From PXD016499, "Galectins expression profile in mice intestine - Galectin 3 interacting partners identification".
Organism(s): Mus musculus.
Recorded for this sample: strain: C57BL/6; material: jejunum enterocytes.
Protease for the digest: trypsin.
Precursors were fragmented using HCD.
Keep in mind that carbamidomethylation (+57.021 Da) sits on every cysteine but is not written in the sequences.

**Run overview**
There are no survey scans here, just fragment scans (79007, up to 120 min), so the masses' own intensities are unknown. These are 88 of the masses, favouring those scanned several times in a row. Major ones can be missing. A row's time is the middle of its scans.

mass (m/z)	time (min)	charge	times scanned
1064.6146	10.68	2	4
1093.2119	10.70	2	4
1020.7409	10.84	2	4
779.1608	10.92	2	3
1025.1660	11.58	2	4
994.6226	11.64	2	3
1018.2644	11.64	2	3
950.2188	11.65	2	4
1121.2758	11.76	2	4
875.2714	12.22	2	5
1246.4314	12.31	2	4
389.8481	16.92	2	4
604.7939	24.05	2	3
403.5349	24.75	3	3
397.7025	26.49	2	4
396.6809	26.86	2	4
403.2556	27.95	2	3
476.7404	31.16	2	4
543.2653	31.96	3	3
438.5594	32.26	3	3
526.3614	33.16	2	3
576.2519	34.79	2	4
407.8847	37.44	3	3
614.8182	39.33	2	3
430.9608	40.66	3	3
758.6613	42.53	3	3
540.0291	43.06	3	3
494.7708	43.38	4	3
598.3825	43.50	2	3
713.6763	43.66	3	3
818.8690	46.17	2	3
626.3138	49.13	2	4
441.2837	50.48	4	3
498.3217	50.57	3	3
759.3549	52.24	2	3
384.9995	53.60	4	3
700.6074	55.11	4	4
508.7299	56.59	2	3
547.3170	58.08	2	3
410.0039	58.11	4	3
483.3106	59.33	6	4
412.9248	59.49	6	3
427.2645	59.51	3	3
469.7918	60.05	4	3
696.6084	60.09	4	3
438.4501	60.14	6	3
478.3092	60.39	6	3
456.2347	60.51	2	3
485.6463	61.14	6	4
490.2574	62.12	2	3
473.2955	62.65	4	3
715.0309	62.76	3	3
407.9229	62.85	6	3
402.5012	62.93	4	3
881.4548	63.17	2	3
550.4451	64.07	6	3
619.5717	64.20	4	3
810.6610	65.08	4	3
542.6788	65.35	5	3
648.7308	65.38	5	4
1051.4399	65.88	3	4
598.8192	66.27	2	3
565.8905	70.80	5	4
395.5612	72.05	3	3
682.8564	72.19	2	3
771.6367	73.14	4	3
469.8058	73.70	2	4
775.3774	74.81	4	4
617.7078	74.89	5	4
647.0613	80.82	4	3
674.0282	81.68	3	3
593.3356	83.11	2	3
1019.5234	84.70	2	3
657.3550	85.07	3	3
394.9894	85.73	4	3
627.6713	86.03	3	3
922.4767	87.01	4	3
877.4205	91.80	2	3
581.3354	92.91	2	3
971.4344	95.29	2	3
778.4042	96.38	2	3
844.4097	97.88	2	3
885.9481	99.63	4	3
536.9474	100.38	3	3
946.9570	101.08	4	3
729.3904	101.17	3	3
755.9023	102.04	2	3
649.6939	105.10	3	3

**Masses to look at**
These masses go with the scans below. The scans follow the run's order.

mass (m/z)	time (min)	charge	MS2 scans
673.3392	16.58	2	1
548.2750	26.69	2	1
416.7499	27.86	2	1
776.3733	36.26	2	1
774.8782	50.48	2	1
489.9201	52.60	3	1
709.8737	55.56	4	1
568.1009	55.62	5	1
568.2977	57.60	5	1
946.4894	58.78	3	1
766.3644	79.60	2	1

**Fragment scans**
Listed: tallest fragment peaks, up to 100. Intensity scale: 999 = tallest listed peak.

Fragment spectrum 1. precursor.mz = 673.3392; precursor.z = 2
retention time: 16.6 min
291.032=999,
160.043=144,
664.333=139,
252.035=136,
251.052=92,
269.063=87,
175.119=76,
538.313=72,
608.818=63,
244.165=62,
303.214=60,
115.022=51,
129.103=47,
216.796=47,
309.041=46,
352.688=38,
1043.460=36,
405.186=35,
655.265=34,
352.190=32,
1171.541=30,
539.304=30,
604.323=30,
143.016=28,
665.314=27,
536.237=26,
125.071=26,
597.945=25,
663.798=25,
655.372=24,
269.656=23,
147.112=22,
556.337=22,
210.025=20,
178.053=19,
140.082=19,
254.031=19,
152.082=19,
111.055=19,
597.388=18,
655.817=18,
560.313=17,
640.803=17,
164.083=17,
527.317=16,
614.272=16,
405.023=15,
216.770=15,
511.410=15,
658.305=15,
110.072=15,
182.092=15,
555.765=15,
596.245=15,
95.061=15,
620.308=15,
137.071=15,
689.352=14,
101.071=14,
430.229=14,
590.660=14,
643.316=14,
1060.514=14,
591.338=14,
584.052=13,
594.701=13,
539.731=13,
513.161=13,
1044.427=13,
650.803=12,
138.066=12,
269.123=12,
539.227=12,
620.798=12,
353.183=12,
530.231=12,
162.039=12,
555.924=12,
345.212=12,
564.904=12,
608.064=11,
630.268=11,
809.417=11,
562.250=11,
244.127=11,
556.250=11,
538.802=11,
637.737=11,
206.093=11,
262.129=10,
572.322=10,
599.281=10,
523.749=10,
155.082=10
Assignments: imm Q (101.071); y(1) (175.119); y(2) (303.214); y(4) (560.313); y(9)++ (608.818); p-H2O++ (664.333); y(5) (689.352); b(8) (1043.460); b(9) (1171.541)
Possible sequences: {"EEERLEQEKR": "very low, 30%", "ERELEEQEKR": "very low, 30%"}

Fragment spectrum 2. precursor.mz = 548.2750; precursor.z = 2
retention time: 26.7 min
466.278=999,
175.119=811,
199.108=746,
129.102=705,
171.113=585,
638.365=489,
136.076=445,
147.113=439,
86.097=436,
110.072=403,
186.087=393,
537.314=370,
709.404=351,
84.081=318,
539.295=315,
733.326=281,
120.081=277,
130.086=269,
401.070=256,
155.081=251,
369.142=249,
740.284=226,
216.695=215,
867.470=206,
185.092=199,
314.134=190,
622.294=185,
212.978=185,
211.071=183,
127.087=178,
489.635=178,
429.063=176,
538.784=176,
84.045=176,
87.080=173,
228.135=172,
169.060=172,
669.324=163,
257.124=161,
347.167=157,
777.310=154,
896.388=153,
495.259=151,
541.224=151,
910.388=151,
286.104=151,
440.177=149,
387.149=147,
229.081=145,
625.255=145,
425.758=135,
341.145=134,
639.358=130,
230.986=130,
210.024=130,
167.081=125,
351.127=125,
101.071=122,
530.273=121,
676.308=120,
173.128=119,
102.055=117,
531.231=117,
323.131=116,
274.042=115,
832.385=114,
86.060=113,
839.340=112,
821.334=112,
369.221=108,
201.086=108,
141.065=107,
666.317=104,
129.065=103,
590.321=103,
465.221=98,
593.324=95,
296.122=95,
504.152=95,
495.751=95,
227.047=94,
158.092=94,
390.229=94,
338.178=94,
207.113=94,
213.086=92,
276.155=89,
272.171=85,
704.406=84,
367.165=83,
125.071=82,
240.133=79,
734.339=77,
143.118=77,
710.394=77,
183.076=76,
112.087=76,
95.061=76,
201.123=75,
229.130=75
Assignments: a(1) (86.060); imm R-NH3 (112.087); y(1)-NH3 (158.092); y(1) (175.119); a(2) (201.086); b(2)-H2O (211.071); b(2) (229.081); y(2) (272.171); b(3) (286.104); b(4)-H2O (369.142); y(3) (369.221); b(4) (387.149); b(5)-H2O (440.177); y(4) (466.278); y(5) (537.314); b(6)-H2O (541.224); y(6) (638.365); y(7) (709.404); y(9) (867.470)
Possible sequences: {"[Acetyl]-ADGTATAPPPR": "fairly high, 85%"}

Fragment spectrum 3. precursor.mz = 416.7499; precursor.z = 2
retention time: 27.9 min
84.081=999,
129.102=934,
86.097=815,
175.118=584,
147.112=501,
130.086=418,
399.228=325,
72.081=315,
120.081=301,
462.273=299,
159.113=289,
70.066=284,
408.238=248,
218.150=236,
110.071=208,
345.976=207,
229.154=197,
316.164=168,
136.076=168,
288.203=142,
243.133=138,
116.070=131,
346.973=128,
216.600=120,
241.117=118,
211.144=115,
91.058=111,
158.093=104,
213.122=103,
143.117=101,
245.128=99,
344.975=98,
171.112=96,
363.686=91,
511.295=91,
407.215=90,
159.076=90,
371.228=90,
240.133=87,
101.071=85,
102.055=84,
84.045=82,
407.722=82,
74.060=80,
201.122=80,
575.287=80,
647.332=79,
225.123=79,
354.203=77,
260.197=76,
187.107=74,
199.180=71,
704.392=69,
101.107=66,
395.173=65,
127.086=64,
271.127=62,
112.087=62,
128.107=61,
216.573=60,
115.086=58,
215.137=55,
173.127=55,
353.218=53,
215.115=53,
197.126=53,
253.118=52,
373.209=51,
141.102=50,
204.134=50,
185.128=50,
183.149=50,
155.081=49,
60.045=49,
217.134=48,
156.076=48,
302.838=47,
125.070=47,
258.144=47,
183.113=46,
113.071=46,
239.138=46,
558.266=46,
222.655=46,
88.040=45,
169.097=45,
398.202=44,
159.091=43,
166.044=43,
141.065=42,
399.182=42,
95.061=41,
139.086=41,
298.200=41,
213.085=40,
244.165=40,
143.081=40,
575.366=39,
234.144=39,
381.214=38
Assignments: imm P (70.066); imm E-H2O (84.045); imm K-NH3 (84.081); imm L/I (86.097); a(1) (101.107); imm E (102.055); imm F (120.081); y(1)-H2O (129.102); y(1)-NH3 (130.086); y(1) (147.112); y(2)-NH3 (201.122); y(2) (218.150); b(2)-H2O (240.133); b(2)-NH3 (241.117); b(2) (258.144); internal PFA (316.164); b(3)-H2O (353.218); b(3)-NH3 (354.203); b(3) (371.228); p-NH3++ (408.238); y(4) (462.273); y(6) (704.392)
Possible sequences: {"KEIPFAK": "low, 60%"}

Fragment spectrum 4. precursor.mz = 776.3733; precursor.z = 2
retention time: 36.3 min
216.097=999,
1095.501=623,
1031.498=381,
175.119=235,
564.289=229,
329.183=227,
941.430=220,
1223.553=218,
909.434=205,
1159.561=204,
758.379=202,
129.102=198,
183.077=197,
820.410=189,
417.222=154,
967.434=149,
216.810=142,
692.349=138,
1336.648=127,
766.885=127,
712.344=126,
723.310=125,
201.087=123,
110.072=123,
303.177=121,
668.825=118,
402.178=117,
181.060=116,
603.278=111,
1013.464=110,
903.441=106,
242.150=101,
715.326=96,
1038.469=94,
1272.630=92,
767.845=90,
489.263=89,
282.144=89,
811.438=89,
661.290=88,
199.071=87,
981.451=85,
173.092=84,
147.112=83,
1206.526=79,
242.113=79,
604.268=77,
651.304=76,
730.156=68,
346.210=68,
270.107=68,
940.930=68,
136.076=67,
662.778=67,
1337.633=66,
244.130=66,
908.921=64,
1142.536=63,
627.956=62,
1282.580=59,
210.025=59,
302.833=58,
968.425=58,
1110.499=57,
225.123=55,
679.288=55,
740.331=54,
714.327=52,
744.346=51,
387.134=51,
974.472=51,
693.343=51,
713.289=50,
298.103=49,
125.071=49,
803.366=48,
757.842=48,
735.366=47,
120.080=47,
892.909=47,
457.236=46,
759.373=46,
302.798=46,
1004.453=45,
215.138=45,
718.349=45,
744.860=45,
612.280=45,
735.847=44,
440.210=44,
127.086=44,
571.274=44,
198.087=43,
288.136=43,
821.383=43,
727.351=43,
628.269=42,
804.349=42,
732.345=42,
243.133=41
Assignments: imm F (120.080); y(1) (175.119); b(2)-H2O (198.087); b(2)-NH3 (199.071); b(2) (216.097); y(2) (303.177); b(3) (329.183); y(3) (417.222); b(4)-NH3 (440.210); b(4) (457.236); y(4) (564.289); y(10)++ (612.280); y(11)++ (668.825); y(5) (692.349); b(7)-H2O (714.327); b(7) (732.345); p-NH3++ (767.845); y(6)-NH3 (803.366); y(6) (820.410); y(7)-CH4SO (903.441); y(7) (967.434); y(9)-CH4SO (1031.498); y(8) (1038.469); y(9) (1095.501); y(10)-CH4SO (1159.561); y(10)-NH3 (1206.526); y(10) (1223.553); y(11) (1336.648)
Possible sequences: {"SQLQGAM[Oxidation]QQFNQR": "high, 99%"}

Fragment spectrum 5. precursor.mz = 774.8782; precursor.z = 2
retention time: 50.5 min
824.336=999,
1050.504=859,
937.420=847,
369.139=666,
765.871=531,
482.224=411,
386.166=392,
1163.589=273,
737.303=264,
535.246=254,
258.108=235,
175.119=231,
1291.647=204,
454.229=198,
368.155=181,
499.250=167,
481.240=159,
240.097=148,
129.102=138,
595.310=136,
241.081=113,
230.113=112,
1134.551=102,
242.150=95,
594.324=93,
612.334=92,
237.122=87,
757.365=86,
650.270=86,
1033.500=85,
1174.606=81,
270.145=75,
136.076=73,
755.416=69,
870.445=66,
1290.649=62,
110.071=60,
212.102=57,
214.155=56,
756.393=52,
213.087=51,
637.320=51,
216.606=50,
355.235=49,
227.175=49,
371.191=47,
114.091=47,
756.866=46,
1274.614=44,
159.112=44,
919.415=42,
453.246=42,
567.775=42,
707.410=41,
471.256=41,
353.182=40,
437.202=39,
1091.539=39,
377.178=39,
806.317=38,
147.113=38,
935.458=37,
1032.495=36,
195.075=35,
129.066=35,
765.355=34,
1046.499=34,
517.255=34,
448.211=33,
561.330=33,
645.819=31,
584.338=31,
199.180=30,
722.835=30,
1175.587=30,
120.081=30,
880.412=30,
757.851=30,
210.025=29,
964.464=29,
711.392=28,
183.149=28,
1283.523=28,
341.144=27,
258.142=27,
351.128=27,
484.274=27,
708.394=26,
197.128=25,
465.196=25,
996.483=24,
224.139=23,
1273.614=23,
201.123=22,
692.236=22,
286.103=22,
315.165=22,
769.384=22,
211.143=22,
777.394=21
Assignments: y(1) (175.119); internal IL-CO (199.180); internal LS (201.123); internal QI-CO (214.155); internal IL (227.175); a(2) (230.113); b(2)-H2O (240.097); b(2)-NH3 (241.081); internal QI (242.150); b(2) (258.108); internal EQI-H2O (353.182); internal QIL (355.235); b(3)-H2O (368.155); b(3)-NH3 (369.139); internal EQI (371.191); y(3) (377.178); b(3) (386.166); y(4) (448.211); a(4) (471.256); b(4)-H2O (481.240); b(4)-NH3 (482.224); internal EQIL (484.274); b(4) (499.250); y(5) (535.246); a(5) (584.338); b(5)-H2O (594.324); b(5)-NH3 (595.310); b(5) (612.334); y(12)-H2O++ (637.320); y(6) (650.270); b(6)-H2O (707.410); b(6)-NH3 (708.394); y(7) (737.303); p-H2O++ (765.871); y(8) (824.336); y(9)-H2O (919.415); y(9) (937.420); y(10)-H2O (1032.495); y(10) (1050.504); y(11) (1163.589); y(12)-NH3 (1274.614); y(12) (1291.647)
Possible sequences: {"QEQILLSSDSASDR": "high, 99%"}

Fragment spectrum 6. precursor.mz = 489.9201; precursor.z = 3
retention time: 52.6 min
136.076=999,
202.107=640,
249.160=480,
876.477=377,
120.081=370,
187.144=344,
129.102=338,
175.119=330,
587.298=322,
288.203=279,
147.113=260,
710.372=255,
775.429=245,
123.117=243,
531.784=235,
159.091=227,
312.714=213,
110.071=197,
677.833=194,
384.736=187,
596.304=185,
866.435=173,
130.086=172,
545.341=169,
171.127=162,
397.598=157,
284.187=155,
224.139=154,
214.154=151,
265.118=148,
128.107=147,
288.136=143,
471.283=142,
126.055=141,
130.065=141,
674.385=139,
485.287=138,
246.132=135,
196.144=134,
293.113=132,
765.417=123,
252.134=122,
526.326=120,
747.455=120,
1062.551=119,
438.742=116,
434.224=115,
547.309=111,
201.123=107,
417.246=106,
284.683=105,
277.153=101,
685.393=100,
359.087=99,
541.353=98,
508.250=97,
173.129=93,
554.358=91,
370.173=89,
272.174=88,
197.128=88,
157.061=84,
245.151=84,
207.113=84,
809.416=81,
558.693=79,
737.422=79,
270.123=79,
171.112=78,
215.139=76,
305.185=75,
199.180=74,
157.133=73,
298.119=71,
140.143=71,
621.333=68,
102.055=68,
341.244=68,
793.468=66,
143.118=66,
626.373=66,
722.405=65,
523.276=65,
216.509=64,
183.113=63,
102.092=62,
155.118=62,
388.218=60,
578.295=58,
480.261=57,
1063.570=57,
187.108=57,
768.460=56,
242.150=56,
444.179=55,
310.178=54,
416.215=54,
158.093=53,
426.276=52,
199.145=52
Assignments: imm E (102.055); imm Y (136.076); y(1)-NH3 (158.093); imm W (159.091); y(1) (175.119); a(2) (249.160); b(2) (277.153); y(2) (288.203); y(6)++ (388.218); y(3) (417.246); y(7)++ (438.742); y(8)-NH3++ (523.276); y(8)++ (531.784); y(4) (545.341); y(9)-H2O++ (587.298); y(9)++ (596.304); y(5) (674.385); y(10)++ (677.833); y(6) (775.429); y(7) (876.477); y(8) (1062.551)
Possible sequences: {"LYEWTTEKELR": "high, 99%"}

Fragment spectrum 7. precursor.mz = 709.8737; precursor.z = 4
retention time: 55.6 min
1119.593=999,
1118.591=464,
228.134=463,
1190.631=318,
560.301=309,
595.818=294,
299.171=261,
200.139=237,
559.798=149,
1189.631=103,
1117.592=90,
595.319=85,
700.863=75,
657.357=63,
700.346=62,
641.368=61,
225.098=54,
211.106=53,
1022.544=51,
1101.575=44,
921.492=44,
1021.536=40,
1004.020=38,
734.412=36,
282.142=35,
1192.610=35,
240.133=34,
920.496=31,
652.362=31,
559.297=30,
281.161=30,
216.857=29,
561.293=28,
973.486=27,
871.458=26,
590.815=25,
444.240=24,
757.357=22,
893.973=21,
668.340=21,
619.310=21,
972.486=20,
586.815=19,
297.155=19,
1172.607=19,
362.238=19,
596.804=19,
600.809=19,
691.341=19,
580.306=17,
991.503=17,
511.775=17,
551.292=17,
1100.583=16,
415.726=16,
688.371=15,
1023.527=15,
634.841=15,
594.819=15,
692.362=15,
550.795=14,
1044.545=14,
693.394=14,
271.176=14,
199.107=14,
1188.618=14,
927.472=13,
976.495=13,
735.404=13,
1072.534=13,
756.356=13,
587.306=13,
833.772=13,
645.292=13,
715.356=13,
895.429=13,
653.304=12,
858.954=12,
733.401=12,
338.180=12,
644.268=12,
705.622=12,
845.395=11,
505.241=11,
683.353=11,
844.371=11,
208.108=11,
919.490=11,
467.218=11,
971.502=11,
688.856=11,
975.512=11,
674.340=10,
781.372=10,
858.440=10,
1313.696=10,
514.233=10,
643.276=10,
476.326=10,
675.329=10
Assignments: b(2) (225.098); b(3) (338.180); b(7)++ (415.726); b(8)++ (444.240); b(4) (467.218); b(10)++ (561.293); b(5) (580.306); y(12)++ (641.368); y(6)-NH3 (657.357); b(6) (693.394); p-NH3++++ (705.622); y(20)+++ (715.356); y(14)++ (734.412); y(23)+++ (833.772); y(16)++ (858.440); y(24)+++ (871.458); y(17)++ (893.973); b(18)-NH3++ (973.486); y(18)++ (975.512); y(19)++ (1004.020); b(19)-H2O++ (1023.527); y(20)++ (1072.534)
Possible sequences: {"SHIEIIHGYATFADGPRPTVEVNGKK": "fairly high, 90%"}
Probable co-eluting peptide: NLAPTWEELSKK, charge 2, m/z 708.38; its peaks: b(2) (228.134); b(3) (299.171); y(3) (362.238); b(6) (683.353); y(7) (919.490); y(9) (1117.592); y(10) (1188.618)

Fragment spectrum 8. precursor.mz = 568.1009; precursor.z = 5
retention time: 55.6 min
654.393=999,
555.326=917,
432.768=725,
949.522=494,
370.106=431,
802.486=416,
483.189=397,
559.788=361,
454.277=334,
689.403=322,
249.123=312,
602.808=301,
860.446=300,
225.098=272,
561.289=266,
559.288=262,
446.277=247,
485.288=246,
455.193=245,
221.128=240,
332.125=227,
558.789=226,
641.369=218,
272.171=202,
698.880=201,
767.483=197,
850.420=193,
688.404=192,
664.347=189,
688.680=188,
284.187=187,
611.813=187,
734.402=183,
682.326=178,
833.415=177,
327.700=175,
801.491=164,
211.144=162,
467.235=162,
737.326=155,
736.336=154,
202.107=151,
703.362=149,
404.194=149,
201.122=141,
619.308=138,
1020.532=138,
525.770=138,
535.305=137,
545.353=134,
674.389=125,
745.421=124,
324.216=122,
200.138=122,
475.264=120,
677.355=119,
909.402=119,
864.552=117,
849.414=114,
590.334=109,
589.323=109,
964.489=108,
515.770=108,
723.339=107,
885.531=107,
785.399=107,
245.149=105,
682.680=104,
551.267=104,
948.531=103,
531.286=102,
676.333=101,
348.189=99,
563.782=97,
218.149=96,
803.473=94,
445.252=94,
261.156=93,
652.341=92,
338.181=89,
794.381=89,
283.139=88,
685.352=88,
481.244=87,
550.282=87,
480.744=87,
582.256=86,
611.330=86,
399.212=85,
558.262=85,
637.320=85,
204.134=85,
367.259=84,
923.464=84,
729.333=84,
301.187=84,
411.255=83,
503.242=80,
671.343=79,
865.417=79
Same neutral mass as scan 7, at another charge and at about the same time. Recurring here: that scan's b(2), b(3), b(10)++, y(12)++ and y(14)++.
Assignments: b(2) (225.098); b(3) (338.181); y(4) (446.277); b(9)++ (525.770); y(10)-H2O++ (555.326); b(10)++ (561.289); b(11)-H2O++ (602.808); b(11)++ (611.813); y(12)++ (641.369); y(6) (674.389); b(12)-H2O++ (676.333); b(12)++ (685.352); b(19)+++ (688.680); y(13)++ (698.880); y(14)++ (734.402)
Possible sequences: {"SHIEIIHGYATFADGPRPTVEVNGKK": "fairly high, 90%"}

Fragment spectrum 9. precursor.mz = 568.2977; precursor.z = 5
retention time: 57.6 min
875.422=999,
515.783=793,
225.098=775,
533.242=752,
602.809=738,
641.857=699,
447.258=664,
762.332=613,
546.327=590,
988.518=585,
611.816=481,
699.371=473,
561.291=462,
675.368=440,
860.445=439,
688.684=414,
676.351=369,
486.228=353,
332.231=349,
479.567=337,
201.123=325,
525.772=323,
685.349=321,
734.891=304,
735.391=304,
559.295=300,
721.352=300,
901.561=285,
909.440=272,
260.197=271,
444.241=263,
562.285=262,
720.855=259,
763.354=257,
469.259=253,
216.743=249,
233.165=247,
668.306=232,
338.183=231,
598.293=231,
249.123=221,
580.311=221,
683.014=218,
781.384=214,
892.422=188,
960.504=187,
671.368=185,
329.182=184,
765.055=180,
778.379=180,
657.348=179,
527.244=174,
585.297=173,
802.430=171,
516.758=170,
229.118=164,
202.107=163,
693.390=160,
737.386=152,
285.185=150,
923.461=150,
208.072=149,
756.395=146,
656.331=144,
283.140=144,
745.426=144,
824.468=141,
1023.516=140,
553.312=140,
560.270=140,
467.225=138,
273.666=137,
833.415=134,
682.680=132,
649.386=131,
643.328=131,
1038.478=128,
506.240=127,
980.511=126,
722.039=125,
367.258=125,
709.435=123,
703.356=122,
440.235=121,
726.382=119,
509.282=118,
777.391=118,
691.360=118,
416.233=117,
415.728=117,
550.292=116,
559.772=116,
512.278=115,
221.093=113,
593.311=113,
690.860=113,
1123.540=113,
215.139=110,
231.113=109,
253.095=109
Compared with scan 8, this peptide measures about 0.98 Da heavier. Recurring here: scan 8's b(2), b(3), b(9)++, b(10)++, b(11)++, b(12)++ and b(19)+++. Moved by the same mass, divided by the ion's charge: scan 8's y(4) to 447.258, y(6) to 675.368, y(12)++ to 641.857, y(13)++ to 699.371, y(14)++ to 734.891.
Assignments: b(2) (225.098); y(5)++ (273.666); y(6)-H2O++ (329.182); y(3) (332.231); b(3) (338.183); b(7)++ (415.728); b(7)++ M+1 (416.233); b(8)++ (444.241); y(4) (447.258); b(4) (467.225); b(9)++ (525.772); y(5) (546.327); b(10)++ (561.291); b(5) (580.311); b(11)-H2O++ (602.809); b(11)++ (611.816); y(12)++ (641.857); y(6) (675.368); b(12)-H2O++ (676.351); b(12)++ (685.349); b(19)+++ (688.684); y(13)-NH3++ (690.860); y(13)-NH3++ M+1 (691.360); b(6) (693.390); y(13)++ (699.371); y(14)-NH3++ (726.382); y(14)++ (734.891); y(14)++ M+1 (735.391); b(14)++ (778.379); b(19)-H2O++ (1023.516)
Possible sequences: {"SHIEIIHGYATFADGPRPTVEVN[Deamidated]GKK": "fairly high, 95%"}

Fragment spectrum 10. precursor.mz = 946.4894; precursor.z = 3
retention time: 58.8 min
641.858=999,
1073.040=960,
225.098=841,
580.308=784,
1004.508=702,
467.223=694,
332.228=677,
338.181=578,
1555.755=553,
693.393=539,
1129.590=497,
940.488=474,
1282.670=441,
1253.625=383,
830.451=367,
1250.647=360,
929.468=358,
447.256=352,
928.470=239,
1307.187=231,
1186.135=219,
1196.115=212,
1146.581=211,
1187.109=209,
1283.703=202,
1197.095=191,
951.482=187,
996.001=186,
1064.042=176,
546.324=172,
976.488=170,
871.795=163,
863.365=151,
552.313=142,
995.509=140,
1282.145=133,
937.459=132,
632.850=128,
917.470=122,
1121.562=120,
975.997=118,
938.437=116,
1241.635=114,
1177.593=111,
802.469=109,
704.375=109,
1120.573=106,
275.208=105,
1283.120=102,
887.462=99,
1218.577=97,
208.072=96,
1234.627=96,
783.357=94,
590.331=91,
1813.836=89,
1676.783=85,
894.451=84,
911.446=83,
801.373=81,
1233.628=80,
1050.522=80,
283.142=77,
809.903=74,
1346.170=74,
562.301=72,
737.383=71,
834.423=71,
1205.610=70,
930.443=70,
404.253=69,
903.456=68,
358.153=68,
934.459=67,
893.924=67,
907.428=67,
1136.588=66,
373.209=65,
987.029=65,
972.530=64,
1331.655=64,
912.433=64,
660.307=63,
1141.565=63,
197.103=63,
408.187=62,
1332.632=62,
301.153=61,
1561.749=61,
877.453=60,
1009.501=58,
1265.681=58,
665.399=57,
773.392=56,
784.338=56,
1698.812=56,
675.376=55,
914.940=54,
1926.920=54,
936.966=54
Same neutral mass as scan 9, in a different charge state. The peaks in common include scan 9's b(4), b(5), b(6), y(3), y(4), y(5), y(6) and y(12)++.
Assignments: a(2) (197.103); b(2) (225.098); y(2) (275.208); y(3) (332.228); b(3) (338.181); internal HGY (358.153); y(4) (447.256); b(4) (467.223); y(5) (546.324); a(5) (552.313); b(5)-H2O (562.301); b(5) (580.308); y(12)-H2O++ (632.850); y(12)++ (641.858); a(6) (665.399); y(6) (675.376); b(6) (693.393); b(7) (830.451); y(24)+++ (871.795); b(8) (887.462); p-H2O+++ (940.488); y(9) (972.530); y(18)++ (975.997); y(19)-H2O++ (995.509); y(19)-NH3++ (996.001); y(19)++ (1004.508); b(9) (1050.522); y(20)-H2O++ (1064.042); y(20)++ (1073.040); y(21)-H2O++ (1120.573); b(10) (1121.562); y(21)++ (1129.590); b(21)++ (1146.581); y(22)-NH3++ (1177.593); y(22)++ (1186.135); b(22)-H2O++ (1187.109); b(22)++ (1196.115); y(23)-H2O++ (1241.635); y(23)++ (1250.647); b(23)++ (1253.625); y(12)-NH3 (1265.681); b(24)++ (1282.145); y(24)++ (1307.187); b(25)++ (1346.170); b(14) (1555.755)
Possible sequences: {"SHIEIIHGYATFADGPRPTVEVN[Deamidated]GKK": "high, 99%"}

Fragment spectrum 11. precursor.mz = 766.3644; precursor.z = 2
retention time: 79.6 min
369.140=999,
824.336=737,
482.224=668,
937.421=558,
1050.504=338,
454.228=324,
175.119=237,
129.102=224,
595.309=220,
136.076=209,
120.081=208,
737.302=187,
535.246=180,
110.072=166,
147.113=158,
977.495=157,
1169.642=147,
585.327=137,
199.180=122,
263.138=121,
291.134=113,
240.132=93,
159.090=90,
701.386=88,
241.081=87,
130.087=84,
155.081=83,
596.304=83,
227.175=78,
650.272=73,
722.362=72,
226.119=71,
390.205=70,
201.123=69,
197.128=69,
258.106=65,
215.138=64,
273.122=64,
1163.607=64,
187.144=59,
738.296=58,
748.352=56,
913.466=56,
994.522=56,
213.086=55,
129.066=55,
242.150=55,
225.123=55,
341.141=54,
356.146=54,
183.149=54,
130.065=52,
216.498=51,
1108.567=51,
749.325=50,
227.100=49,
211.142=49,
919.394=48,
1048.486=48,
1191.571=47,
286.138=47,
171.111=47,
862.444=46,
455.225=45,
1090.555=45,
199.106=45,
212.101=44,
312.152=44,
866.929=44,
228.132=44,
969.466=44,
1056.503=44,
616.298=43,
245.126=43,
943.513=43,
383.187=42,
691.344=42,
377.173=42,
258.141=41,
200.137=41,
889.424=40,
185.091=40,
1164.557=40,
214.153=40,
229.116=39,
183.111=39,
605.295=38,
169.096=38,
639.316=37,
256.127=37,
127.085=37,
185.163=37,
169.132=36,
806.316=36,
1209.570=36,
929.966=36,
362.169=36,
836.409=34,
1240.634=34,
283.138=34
Against scan 5, this peptide measures about 17.03 Da lighter. The peaks in common include that scan's y(1), y(3), y(5), y(6), y(7), y(8), y(9) and y(10). Moved by the same mass: scan 5's b(2) to 241.081, b(3) to 369.140, b(4) to 482.224, b(5) to 595.309.
Assignments: y(1) (175.119); internal LS-H2O (183.111); internal IL-CO (199.180); internal LS (201.123); a(2) (213.086); internal QI-CO (214.153); internal IL (227.175); b(2) (241.081); internal QI (242.150); internal EQ (258.106); y(2)-NH3 (273.122); a(3) (341.141); b(3) (369.140); y(3) (377.173); a(4) (454.228); b(4) (482.224); y(5) (535.246); b(5) (595.309); y(6) (650.272); y(7) (737.302); y(8) (824.336); y(9) (937.421); y(10) (1050.504)
Possible sequences: {"[Gln->pyro-Glu]-QEQILLSSDSASDR": "high, 99%"}

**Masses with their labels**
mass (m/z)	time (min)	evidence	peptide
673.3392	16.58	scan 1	EEERLEQEKR (only a guess)
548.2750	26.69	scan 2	[Acetyl]-ADGTATAPPPR
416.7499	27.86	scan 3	KEIPFAK (uncertain)
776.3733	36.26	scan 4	SQLQGAM[Oxidation]QQFNQR
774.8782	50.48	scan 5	QEQILLSSDSASDR
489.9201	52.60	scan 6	LYEWTTEKELR
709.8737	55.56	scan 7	SHIEIIHGYATFADGPRPTVEVNGKK
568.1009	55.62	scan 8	SHIEIIHGYATFADGPRPTVEVNGKK
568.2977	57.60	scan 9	SHIEIIHGYATFADGPRPTVEVN[Deamidated]GKK
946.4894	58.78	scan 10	SHIEIIHGYATFADGPRPTVEVN[Deamidated]GKK
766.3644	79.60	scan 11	[Gln->pyro-Glu]-QEQILLSSDSASDR